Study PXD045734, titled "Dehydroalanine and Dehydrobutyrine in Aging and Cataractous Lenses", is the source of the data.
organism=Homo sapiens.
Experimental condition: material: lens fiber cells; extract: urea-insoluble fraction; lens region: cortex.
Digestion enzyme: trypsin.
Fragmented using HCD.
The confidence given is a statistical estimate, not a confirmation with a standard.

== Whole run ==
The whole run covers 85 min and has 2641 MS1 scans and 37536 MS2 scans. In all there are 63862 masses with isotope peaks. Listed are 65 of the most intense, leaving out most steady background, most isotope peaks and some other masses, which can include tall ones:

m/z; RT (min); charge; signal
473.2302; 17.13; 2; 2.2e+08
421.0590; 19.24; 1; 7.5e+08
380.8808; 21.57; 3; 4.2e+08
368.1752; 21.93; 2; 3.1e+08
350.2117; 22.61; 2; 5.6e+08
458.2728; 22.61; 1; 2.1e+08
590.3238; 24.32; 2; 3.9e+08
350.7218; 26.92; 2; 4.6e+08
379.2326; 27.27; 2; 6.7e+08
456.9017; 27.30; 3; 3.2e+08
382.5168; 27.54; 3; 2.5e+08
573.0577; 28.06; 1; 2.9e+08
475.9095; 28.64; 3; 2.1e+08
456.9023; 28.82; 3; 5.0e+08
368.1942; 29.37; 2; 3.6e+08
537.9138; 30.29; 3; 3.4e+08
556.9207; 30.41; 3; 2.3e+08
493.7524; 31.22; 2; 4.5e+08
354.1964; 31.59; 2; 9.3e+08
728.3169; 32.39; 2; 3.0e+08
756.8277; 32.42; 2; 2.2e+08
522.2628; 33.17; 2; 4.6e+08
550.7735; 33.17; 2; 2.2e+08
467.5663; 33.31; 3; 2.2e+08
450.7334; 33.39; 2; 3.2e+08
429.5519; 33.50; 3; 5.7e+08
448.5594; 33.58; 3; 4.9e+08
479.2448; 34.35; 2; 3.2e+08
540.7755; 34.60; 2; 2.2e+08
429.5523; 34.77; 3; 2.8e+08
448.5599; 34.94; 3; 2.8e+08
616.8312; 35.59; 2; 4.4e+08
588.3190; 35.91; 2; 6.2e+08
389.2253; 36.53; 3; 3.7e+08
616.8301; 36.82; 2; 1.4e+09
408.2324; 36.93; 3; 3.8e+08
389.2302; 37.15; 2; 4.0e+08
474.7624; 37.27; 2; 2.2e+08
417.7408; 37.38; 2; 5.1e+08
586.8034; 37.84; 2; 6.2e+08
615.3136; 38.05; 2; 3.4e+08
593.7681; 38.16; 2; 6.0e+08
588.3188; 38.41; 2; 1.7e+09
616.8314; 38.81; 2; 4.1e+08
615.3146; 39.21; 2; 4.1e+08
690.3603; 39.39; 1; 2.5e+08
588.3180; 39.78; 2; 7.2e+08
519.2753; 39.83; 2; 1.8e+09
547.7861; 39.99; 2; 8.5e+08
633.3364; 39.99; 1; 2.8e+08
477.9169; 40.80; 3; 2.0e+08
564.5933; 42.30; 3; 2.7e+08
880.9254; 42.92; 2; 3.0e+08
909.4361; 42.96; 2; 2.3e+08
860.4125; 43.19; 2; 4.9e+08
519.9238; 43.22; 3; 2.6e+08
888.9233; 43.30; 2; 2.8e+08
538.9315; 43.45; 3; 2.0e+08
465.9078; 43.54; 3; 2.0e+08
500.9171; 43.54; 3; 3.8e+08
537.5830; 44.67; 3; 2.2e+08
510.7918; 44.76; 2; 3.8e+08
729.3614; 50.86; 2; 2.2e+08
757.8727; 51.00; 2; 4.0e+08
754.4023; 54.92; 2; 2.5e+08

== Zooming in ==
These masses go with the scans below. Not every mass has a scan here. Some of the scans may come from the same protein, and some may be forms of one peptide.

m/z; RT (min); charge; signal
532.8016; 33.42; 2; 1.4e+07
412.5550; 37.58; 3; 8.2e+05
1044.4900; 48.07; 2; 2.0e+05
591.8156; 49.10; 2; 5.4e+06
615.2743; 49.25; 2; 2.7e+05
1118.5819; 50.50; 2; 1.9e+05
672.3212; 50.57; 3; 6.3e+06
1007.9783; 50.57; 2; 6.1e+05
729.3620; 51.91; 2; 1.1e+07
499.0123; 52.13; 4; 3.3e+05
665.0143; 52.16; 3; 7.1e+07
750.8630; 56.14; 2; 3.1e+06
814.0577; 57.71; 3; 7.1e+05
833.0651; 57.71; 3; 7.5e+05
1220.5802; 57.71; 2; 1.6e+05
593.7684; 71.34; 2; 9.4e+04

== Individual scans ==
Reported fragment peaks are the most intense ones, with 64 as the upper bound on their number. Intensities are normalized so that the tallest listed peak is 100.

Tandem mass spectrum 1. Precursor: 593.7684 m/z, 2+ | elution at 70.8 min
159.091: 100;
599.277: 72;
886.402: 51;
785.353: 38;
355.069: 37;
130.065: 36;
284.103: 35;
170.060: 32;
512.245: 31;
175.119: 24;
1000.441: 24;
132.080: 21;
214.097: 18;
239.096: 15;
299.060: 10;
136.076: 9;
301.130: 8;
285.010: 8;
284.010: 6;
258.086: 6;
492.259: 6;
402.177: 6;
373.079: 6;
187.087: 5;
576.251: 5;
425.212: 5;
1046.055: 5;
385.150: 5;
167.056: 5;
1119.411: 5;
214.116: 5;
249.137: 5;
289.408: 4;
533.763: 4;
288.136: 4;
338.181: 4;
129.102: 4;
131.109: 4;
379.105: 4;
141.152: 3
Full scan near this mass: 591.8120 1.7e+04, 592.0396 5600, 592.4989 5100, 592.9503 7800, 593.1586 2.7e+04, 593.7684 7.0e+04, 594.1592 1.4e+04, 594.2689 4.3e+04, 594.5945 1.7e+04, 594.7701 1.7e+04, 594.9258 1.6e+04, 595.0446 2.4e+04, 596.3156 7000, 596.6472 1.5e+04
Fragment annotation: Y immonium (136.08), W immonium (159.09), y(1) (175.12), b(2)-NH3 (284.10), b(2) (301.13), y(2) (338.18), b(3)-NH3 (385.15), b(3) (402.18), y(3) (425.21), y(4) (512.25), y(5) (599.28), y(6) (785.35), y(7) (886.40), y(8) (1000.44)
Call: WNTWSSSYR (99%)

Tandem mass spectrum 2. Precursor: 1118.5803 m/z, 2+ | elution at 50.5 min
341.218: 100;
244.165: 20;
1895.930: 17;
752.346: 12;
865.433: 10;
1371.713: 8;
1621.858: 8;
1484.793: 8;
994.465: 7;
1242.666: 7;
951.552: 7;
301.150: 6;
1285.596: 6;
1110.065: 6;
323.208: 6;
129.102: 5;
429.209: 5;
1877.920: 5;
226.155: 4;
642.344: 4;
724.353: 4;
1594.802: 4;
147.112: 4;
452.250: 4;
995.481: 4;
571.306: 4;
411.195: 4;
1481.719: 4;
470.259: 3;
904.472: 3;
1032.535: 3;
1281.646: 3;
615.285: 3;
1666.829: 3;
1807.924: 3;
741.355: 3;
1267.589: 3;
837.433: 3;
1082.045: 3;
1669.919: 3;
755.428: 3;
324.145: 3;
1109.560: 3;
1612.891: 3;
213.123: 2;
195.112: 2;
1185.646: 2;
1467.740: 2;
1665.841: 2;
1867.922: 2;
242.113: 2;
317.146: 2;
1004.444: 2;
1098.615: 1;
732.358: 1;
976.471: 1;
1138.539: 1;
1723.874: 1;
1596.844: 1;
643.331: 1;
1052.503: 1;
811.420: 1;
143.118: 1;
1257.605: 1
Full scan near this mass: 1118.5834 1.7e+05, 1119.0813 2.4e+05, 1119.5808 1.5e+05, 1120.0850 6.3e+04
Fragment annotation: y(1)-H2O (129.10), y(1) (147.11), internal PP (195.11), y(2)-H2O (226.16), y(2) (244.17), b(2) (301.15), y(3)-H2O (323.21), internal WH (324.15), y(3) (341.22), b(3)-H2O (411.20), b(3) (429.21), y(4)-H2O (452.25), y(4) (470.26), y(5) (571.31), b(4) (615.29), y(6) (642.34), a(5) (724.35), b(12)-H2O++ (732.36), b(12)++ (741.36), b(5) (752.35), y(7) (755.43), y(15)++ (811.42), a(6) (837.43), b(6) (865.43), y(16)++ (904.47), y(9) (951.55), b(7)-H2O (976.47), b(7) (994.47), y(18)++ (1032.54), y(10) (1098.62), prec-H2O++ (1109.56), prec-NH3++ (1110.07), b(9) (1138.54), y(11) (1185.65), y(12) (1242.67), a(10) (1257.61), b(10)-H2O (1267.59), b(10) (1285.60), y(13) (1371.71), b(12) (1481.72), y(14) (1484.79), b(13) (1594.80), y(15) (1621.86), b(14) (1665.84), y(16) (1807.92), a(16) (1867.92), b(16)-H2O (1877.92), b(16) (1895.93)
Call: [Carbamidomethyl]-DKQWHLEGSFPVLATEPPK (80%); else another sequence or form (20%)

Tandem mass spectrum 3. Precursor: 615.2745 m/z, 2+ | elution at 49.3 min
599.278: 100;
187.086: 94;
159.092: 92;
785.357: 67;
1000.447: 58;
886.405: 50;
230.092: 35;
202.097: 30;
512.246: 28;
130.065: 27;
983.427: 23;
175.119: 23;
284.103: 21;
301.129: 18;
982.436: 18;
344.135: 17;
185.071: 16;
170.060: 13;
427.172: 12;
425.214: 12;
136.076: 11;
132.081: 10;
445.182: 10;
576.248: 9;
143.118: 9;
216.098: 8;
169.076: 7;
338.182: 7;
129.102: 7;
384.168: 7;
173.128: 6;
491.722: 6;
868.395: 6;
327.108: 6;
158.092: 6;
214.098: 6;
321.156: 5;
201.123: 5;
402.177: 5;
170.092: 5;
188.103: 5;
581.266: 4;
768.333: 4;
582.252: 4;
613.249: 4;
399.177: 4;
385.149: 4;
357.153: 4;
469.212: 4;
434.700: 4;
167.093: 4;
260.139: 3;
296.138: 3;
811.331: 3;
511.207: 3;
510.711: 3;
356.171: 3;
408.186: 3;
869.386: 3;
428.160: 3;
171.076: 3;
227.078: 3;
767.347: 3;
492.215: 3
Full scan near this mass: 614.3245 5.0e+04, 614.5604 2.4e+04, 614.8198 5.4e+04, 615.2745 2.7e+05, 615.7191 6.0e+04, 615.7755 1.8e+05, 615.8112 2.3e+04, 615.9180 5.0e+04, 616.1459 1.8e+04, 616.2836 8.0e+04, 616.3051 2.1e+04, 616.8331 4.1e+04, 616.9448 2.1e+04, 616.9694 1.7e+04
Relative to scan 1, this peptide measures about 43.01 Da heavier. Recurring here: scan 1's y(1), y(2), y(3), y(4), y(5), y(6), y(7) and y(8). Moved by the same mass: scan 1's b(2) to 344.14, b(3) to 445.18.
Fragment annotation: Y immonium (136.08), y(1)-NH3 (158.09), W immonium (159.09), y(1) (175.12), internal NT-CO (188.10), a(1) (202.10), internal NT (216.10), b(1) (230.09), y(2)-NH3 (321.16), b(2)-NH3 (327.11), y(2) (338.18), b(2) (344.14), internal NTW-H2O (384.17), internal NTW (402.18), y(3)-NH3 (408.19), y(3) (425.21), b(3)-H2O (427.17), b(3)-NH3 (428.16), y(7)-H2O++ (434.70), b(3) (445.18), y(8)-H2O++ (491.72), y(8)-NH3++ (492.22), y(4) (512.25), y(5)-H2O (581.27), y(5)-NH3 (582.25), y(5) (599.28), b(4)-H2O (613.25), y(6)-H2O (767.35), y(6)-NH3 (768.33), y(6) (785.36), y(7)-H2O (868.40), y(7)-NH3 (869.39), y(7) (886.41), y(8)-H2O (982.44), y(8)-NH3 (983.43), y(8) (1000.45)
Call: [Carbamyl]-WNTWSSSYR (80%); else another sequence or form (20%)

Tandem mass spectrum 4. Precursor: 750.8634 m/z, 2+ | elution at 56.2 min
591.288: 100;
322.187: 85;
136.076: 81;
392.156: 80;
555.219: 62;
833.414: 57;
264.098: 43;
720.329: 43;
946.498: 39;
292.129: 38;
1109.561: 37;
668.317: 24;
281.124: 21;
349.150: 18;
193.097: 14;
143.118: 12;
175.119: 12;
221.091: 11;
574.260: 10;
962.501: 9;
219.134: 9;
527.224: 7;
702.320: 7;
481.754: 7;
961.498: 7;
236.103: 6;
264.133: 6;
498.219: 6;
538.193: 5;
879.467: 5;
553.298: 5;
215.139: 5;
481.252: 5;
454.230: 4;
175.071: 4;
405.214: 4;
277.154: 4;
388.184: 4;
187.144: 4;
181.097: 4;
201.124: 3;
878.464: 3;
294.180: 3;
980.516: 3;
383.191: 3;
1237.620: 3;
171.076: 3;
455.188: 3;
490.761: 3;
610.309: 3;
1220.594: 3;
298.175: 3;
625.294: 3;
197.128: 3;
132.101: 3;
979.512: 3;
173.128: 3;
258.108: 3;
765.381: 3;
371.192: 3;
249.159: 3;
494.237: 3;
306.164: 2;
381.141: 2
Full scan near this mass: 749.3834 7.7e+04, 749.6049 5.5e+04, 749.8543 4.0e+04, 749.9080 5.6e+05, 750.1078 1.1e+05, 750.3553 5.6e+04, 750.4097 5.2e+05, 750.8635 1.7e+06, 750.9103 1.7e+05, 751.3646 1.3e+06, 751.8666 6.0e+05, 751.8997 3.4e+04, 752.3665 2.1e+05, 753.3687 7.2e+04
Fragment annotation: Y immonium (136.08), y(1) (175.12), a(2) (236.10), internal YL-CO (249.16), b(2) (264.10), internal YQ-CO (264.13), internal YL (277.15), internal YQ (292.13), y(2) (322.19), b(3) (392.16), internal QYL (405.21), y(4) (494.24), a(4) (527.22), b(4)-NH3 (538.19), b(4) (555.22), y(5)-NH3 (574.26), y(5) (591.29), y(10)-H2O++ (610.31), y(6)-H2O (702.32), y(6) (720.33), y(7) (833.41), y(8) (946.50), y(9) (1109.56), y(10)-NH3 (1220.59), y(10) (1237.62)
Call: [Carbamyl]-GYQYLLEPGDFR (85%); else another sequence or form (15%)

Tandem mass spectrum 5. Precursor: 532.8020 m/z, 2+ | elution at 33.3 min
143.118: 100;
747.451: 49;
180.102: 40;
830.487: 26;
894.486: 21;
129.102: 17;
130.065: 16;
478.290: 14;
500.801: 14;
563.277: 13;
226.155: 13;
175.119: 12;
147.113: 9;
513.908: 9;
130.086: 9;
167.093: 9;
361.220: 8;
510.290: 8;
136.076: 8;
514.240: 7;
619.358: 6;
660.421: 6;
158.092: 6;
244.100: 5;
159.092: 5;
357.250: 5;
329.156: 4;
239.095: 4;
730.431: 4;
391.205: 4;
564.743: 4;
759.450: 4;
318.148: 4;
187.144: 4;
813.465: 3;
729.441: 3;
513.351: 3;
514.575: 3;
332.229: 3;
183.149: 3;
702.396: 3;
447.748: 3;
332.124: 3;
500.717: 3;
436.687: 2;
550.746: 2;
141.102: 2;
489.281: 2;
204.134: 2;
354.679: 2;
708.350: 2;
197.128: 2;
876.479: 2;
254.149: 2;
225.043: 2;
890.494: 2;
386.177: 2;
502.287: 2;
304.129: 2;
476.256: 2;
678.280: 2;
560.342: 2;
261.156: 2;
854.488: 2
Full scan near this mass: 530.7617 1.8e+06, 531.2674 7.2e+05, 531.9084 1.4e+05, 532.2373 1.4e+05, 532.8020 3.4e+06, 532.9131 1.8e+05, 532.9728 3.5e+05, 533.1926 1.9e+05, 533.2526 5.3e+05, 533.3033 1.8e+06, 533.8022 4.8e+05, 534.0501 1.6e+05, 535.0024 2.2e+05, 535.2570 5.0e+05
Fragment annotation: y(1)-H2O (129.10), y(1)-NH3 (130.09), a(1) (143.12), y(1) (147.11), b(2)-CH4SO (254.15), b(2) (318.15), b(5)++ (354.68), y(3) (357.25), y(7)++ (447.75), prec-CH4SO++ (500.80), y(4) (513.35), y(5) (660.42), b(5) (708.35), y(6)-H2O (729.44), y(6)-NH3 (730.43), y(6) (747.45), y(7)-CH4SO (830.49), b(7)-CH4SO (854.49), y(7)-H2O (876.48), y(7) (894.49)
Call: [Carbamidomethyl]-LM[Oxidation]SFRPIK (80%); else another sequence or form (20%)

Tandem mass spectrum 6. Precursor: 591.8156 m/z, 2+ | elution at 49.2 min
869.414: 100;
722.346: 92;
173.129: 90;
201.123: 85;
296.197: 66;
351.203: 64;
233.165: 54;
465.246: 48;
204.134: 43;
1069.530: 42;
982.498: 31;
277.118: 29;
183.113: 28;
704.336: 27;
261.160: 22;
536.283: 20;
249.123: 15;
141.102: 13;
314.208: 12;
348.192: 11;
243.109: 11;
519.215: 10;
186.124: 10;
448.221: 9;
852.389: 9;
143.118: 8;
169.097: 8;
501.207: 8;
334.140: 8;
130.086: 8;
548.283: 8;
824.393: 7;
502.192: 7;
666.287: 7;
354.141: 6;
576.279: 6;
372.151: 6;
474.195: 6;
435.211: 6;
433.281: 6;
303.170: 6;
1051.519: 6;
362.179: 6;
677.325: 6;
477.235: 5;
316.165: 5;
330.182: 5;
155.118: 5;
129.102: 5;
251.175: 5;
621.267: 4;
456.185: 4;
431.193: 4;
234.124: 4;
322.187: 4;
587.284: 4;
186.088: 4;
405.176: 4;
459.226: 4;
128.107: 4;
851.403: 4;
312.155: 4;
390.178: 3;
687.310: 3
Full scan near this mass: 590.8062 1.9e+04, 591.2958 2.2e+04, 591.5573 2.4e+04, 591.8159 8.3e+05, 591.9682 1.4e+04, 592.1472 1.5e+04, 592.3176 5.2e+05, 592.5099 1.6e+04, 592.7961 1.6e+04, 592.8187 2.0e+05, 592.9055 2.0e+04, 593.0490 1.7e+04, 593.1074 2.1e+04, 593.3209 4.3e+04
Fragment annotation: none made
Call: no peptide assigned

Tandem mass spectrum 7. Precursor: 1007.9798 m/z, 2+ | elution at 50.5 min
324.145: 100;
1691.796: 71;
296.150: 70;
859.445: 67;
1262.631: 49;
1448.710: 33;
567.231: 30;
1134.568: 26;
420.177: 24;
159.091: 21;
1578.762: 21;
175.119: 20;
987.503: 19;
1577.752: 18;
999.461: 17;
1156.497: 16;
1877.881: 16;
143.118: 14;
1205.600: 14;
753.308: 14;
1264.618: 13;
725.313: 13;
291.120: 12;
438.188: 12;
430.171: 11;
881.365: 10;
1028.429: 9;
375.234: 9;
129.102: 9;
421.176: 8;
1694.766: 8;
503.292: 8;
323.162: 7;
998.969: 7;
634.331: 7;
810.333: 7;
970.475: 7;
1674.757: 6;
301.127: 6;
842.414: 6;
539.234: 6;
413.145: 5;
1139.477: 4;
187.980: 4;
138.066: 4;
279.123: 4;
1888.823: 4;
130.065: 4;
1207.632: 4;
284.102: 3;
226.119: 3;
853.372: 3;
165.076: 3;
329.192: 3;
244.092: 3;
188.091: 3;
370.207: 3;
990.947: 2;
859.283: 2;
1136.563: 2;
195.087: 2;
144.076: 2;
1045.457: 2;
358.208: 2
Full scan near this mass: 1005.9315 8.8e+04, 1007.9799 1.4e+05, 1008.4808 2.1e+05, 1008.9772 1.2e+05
Fragment annotation: W immonium (159.09), y(1) (175.12), internal QP (226.12), internal NE (244.09), a(2) (296.15), internal WN (301.13), b(2) (324.15), y(3)-NH3 (358.21), y(3) (375.23), b(3)-H2O (420.18), internal WNE (430.17), b(3) (438.19), y(4) (503.29), a(4) (539.23), b(4) (567.23), y(5) (634.33), a(5) (725.31), b(5) (753.31), b(6) (810.33), y(7)-NH3 (842.41), a(7) (853.37), y(7) (859.45), b(7) (881.37), y(8)-NH3 (970.48), y(8) (987.50), prec-H2O++ (998.97), prec-NH3++ (999.46), b(8) (1028.43), y(9) (1134.57), b(9)-NH3 (1139.48), b(9) (1156.50), y(10) (1205.60), y(11) (1262.63), y(12) (1448.71), y(13) (1577.75), y(13) 13C (1578.76), y(14)-NH3 (1674.76), y(14) (1691.80), y(15) (1877.88)
Call: HWNEWGAFQPQMQSLR (99%)

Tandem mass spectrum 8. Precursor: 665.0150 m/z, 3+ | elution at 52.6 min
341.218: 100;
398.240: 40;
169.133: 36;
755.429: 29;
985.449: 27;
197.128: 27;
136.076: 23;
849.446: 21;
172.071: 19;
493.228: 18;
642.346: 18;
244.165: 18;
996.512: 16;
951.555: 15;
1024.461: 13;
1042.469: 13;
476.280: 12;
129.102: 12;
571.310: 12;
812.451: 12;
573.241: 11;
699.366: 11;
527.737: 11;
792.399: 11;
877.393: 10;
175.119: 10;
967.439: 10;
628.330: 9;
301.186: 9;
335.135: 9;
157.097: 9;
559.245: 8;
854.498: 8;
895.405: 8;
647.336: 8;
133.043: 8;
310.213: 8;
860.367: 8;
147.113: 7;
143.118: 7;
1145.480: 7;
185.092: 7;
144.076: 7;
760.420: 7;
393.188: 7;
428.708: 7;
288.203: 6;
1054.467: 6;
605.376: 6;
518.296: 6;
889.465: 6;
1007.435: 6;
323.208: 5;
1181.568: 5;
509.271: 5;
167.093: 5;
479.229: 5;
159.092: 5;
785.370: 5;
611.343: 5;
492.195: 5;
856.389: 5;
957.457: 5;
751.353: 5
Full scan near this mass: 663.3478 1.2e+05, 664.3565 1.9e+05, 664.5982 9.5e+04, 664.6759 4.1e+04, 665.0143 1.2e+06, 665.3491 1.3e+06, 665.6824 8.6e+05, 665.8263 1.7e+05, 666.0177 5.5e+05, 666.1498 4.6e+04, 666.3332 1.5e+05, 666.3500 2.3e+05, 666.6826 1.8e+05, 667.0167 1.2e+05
Fragment annotation: y(1)-H2O (129.10), y(1) (147.11), W immonium (159.09), y(2) (244.17), internal PVL (310.21), y(3)-H2O (323.21), y(3) (341.22), y(9)++ (476.28), b(3)-NH3 (492.20), y(5) (571.31), internal PVLATE (611.34), y(6) (642.35), b(5) (751.35), y(7) (755.43), y(8) (854.50), b(7)-H2O (877.39), b(7) (895.41), y(9) (951.56), b(8)-H2O (1024.46), b(8) (1042.47)
Call: QWH[Carbamidomethyl]LEGSFPVLATEPPK (45%); else [Carbamidomethyl]-QWHLEGSFPVLATEPPK (25%); else another sequence or form (30%)
The doubt is over which residue is modified.

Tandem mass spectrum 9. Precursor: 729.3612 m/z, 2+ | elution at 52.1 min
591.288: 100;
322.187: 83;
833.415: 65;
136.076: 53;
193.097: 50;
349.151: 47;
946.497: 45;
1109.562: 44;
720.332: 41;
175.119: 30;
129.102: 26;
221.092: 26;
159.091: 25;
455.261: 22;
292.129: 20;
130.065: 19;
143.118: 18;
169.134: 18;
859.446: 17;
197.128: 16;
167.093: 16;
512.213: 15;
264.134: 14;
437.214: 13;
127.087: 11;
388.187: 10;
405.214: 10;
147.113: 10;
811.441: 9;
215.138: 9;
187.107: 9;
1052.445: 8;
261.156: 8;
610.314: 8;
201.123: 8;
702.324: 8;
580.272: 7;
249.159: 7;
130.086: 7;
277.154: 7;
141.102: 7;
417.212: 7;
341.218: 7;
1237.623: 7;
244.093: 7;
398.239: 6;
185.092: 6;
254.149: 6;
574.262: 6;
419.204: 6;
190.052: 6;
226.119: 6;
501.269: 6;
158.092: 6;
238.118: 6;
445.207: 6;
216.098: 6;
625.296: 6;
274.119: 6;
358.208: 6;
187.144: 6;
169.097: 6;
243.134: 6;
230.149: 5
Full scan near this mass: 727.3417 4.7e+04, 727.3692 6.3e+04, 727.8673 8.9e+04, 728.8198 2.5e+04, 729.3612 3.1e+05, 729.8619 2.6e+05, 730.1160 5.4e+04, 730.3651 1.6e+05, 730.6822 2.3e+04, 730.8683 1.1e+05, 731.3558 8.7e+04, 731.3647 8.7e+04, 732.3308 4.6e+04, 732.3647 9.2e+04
Against scan 4, the neutral mass is about 43.00 Da lighter. Shared peaks include that scan's y(1), y(2), y(5), y(6), y(7), y(8), y(9) and y(10). Moved by the same mass: that scan's b(2) to 221.09, b(3) to 349.15, b(4) to 512.21.
Fragment annotation: Y immonium (136.08), y(1)-NH3 (158.09), y(1) (175.12), a(2) (193.10), internal LE-CO (215.14), b(2) (221.09), internal LE (243.13), internal YL-CO (249.16), internal YQ-CO (264.13), internal YL (277.15), internal YQ (292.13), y(2) (322.19), b(3) (349.15), internal QYL (405.21), y(7)++ (417.21), y(3)-H2O (419.20), y(3) (437.21), b(4) (512.21), y(5)-NH3 (574.26), y(5) (591.29), y(10)-H2O++ (610.31), b(5) (625.30), y(6)-H2O (702.32), y(6) (720.33), y(7) (833.42), y(8) (946.50), y(9) (1109.56), y(10) (1237.62)
Call: GYQYLLEPGDFR (99%)

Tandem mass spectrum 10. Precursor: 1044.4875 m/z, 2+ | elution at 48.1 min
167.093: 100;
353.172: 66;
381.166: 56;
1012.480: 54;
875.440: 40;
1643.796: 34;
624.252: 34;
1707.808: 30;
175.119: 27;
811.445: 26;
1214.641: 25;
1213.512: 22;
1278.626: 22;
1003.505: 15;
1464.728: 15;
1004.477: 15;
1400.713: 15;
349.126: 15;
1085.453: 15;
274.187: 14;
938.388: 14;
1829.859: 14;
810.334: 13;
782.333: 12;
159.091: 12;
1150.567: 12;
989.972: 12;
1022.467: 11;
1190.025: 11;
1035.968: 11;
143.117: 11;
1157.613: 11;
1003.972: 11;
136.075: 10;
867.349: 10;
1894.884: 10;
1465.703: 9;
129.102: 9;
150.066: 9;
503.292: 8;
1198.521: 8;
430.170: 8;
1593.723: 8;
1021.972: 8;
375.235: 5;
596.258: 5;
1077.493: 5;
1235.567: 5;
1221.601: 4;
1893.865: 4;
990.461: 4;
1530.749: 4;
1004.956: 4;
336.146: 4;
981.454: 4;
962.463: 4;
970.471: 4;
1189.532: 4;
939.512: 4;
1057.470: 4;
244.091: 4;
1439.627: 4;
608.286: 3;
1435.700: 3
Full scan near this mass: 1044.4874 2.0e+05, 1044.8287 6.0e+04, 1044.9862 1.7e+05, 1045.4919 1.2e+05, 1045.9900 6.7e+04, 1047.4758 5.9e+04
Against scan 7, the neutral mass is about 73.02 Da heavier. Shared peaks include scan 7's y(1), y(3) and y(4). Shifted by that mass: that scan's y(10) to 1278.63 (y(11) here).
Fragment annotation: W immonium (159.09), a(1) (167.09), y(1) (175.12), internal NE (244.09), a(2) (353.17), y(3) (375.24), b(2) (381.17), internal WNE (430.17), y(4) (503.29), a(4) (596.26), b(4) (624.25), a(5) (782.33), b(5) (810.33), y(7)-CH4SO (811.45), b(6) (867.35), y(7) (875.44), b(7) (938.39), y(8) (1003.51), prec-CH4SO++ (1012.48), prec-NH3++ (1035.97), b(8) (1085.45), y(9) (1150.57), b(9) (1213.51), y(10) (1221.60), y(11) (1278.63), y(12)-CH4SO (1400.71), y(14)-CH4SO (1643.80), y(15)-CH4SO (1829.86), y(15) (1893.87)
Call: H[Carbamidomethyl]WNEWGAFQPQM[Oxidation]QSLR (70%); else [Carbamidomethyl]-HWNEWGAFQPQM[Oxidation]QSLR (20%)
The doubt is over which residue is modified.

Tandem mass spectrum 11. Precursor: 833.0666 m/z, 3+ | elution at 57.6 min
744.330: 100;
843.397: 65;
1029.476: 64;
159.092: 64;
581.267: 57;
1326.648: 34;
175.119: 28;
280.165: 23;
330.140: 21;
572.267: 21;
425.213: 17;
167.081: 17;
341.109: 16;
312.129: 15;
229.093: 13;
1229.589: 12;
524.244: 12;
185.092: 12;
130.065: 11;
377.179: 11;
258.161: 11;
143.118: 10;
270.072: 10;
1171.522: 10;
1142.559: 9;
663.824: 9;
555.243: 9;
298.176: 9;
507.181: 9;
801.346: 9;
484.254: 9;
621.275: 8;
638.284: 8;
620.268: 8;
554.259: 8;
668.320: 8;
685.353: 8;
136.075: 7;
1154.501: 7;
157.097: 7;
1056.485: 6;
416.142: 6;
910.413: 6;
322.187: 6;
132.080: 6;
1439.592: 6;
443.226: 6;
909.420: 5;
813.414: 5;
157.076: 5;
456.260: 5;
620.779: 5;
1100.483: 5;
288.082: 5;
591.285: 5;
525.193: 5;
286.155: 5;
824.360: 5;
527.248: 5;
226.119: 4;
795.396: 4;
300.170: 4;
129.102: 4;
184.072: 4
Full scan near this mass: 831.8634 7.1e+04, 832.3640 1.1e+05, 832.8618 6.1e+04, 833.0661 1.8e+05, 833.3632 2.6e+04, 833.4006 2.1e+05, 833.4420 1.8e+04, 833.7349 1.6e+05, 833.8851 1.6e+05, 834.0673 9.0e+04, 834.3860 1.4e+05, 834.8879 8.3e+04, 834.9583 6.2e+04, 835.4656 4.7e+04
Fragment annotation: Y immonium (136.08), internal PS-CO (157.10), W immonium (159.09), internal PS-H2O (167.08), y(1) (175.12), internal PS (185.09), b(2) (229.09), internal WV-CO (258.16), internal PSL-H2O (280.17), internal WV (286.16), internal GDD (288.08), internal PSL (298.18), internal LW (300.17), b(3)-H2O (312.13), b(3) (330.14), y(3) (377.18), internal QGDD (416.14), b(4)-H2O (425.21), b(4) (443.23), internal PSLW (484.25), y(4) (524.24), b(5)-H2O (554.26), b(5)-NH3 (555.24), b(5) (572.27), y(5) (581.27), y(11)++ (663.82), b(6)-NH3 (668.32), b(6) (685.35), y(6) (744.33), b(7)-H2O (795.40), b(7) (813.41), y(7) (843.40), y(8) (1029.48), b(10) (1100.48), y(9) (1142.56), b(11)-NH3 (1154.50), b(11) (1171.52), y(10) (1229.59), y(11) (1326.65)
Call: [Carbamidomethyl]-GNTIEIQGDDAPSLWVYGFSDR (50%); else another sequence or form (50%)

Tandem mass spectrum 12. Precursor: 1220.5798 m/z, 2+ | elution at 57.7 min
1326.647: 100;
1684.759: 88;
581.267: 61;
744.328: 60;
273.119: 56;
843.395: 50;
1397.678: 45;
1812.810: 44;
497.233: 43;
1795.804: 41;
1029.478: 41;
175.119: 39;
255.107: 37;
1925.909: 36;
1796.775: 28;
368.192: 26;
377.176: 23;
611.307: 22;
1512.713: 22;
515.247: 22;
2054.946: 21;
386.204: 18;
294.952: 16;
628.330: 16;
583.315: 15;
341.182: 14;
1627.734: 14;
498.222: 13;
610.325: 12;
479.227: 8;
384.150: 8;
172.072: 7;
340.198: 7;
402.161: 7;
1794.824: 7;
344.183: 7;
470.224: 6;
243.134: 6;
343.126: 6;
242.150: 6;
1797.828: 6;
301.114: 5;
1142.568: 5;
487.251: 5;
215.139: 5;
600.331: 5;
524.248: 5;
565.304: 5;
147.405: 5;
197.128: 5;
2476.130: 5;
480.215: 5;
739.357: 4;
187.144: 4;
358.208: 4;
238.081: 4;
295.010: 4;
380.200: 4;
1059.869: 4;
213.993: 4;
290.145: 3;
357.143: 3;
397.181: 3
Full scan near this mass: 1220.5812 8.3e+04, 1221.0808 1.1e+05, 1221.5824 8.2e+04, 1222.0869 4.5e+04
Fragment annotation: b(2) (172.07), y(1) (175.12), internal TI-CO (187.14), internal TI-H2O (197.13), internal TI (215.14), internal IQ (242.15), internal IE (243.13), b(3)-H2O (255.11), b(3) (273.12), y(2) (290.15), internal QGD (301.11), internal TIE (344.18), a(4) (358.21), b(4)-H2O (368.19), y(3) (377.18), b(4) (386.20), a(5) (487.25), b(5)-H2O (497.23), b(5)-NH3 (498.22), b(5) (515.25), y(4) (524.25), y(5) (581.27), a(6) (600.33), b(6)-H2O (610.33), b(6)-NH3 (611.31), b(6) (628.33), b(7)-NH3 (739.36), y(6) (744.33), y(7) (843.40), y(8) (1029.48), y(9) (1142.57), y(11) (1326.65), y(12) (1397.68), y(13) (1512.71), y(14) (1627.73), y(15) (1684.76), y(16)-H2O (1794.82), y(16)-NH3 (1795.80), y(16) (1812.81), y(17) (1925.91), y(18) (2054.95)
Call: GNTIEIQGDDAPSLWVYGFSDR (99%)

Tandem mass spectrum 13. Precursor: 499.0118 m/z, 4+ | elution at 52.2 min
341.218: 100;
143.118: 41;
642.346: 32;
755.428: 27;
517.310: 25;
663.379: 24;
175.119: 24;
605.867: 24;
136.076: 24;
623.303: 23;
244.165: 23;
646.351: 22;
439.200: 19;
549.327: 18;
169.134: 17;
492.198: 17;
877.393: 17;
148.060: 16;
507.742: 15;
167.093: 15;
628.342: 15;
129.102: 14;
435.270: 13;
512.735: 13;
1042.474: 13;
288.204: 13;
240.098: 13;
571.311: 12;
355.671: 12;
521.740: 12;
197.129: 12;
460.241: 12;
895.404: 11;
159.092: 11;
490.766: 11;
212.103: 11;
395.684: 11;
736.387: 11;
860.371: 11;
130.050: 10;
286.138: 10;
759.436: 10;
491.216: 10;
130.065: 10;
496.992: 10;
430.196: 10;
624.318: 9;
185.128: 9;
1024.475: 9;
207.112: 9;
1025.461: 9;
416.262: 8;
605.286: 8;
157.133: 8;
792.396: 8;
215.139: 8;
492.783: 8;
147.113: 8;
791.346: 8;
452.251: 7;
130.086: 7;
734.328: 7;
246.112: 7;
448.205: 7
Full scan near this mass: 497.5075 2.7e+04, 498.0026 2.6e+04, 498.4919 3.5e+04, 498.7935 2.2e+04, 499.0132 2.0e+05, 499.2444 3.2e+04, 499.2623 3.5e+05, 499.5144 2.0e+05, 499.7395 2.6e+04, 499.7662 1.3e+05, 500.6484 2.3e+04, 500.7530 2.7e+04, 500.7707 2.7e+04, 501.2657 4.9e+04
Fragment annotation: y(1)-H2O (129.10), y(1)-NH3 (130.09), y(1) (147.11), internal LA-CO (157.13), W immonium (159.09), internal PV-CO (169.13), internal LA (185.13), internal PV (197.13), y(2) (244.17), b(3)-H2O++ (246.11), y(3) (341.22), b(6)-H2O++ (395.68), b(7)-H2O++ (439.20), b(7)++ (448.21), y(4)-H2O (452.25), b(3)-H2O (491.22), b(3)-NH3 (492.20), b(8)-H2O++ (512.74), b(8)++ (521.74), y(5) (571.31), b(4)-NH3 (605.29), y(6) (642.35), b(5)-NH3 (734.33), y(7) (755.43), b(6)-NH3 (791.35), b(7)-H2O (877.39), b(7) (895.40), b(8) (1042.47)
Call: QWH[Carbamidomethyl]LEGSFPVLATEPPK (65%); else [Carbamidomethyl]-QWHLEGSFPVLATEPPK (5%); else another sequence or form (30%)
The doubt is over which residue is modified.

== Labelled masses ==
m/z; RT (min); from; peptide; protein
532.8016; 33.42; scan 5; [Carbamidomethyl]-LM[Oxidation]SFRPIK (uncertain); CRYBB1, if the peptide is right
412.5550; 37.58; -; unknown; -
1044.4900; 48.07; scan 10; H[Carbamidomethyl]WNEWGAFQPQM[Oxidation]QSLR (site uncertain); CRYBB1
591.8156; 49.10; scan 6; unknown; -
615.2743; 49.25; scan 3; [Carbamyl]-WNTWSSSYR (uncertain); CRYBB1, if the peptide is right
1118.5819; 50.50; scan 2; [Carbamidomethyl]-DKQWHLEGSFPVLATEPPK (uncertain); CRYBB1, if the peptide is right
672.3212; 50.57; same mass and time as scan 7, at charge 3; HWNEWGAFQPQMQSLR; CRYBB1
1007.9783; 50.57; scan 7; HWNEWGAFQPQMQSLR; CRYBB1
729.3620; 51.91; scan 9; GYQYLLEPGDFR; CRYBB1
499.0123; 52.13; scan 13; QWH[Carbamidomethyl]LEGSFPVLATEPPK (uncertain); CRYBB1, if the peptide is right
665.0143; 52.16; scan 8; QWH[Carbamidomethyl]LEGSFPVLATEPPK (only a guess); CRYBB1, if the peptide is right
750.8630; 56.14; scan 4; [Carbamyl]-GYQYLLEPGDFR; CRYBB1
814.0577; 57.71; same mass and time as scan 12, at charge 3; GNTIEIQGDDAPSLWVYGFSDR; CRYBB1
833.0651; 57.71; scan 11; [Carbamidomethyl]-GNTIEIQGDDAPSLWVYGFSDR (uncertain); CRYBB1, if the peptide is right
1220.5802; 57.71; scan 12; GNTIEIQGDDAPSLWVYGFSDR; CRYBB1
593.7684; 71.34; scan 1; WNTWSSSYR; CRYBB1

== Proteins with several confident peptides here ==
- Scans 1, 4, 7, 9, 10 and 12: 4 peptides of Beta-crystallin B1 (CRYBB1, P53674). These scans cover residues 124-132, 161-182 and 203-230 of its 252 residues. Scans 2, 3, 5, 8, 11 and 13 may belong here too.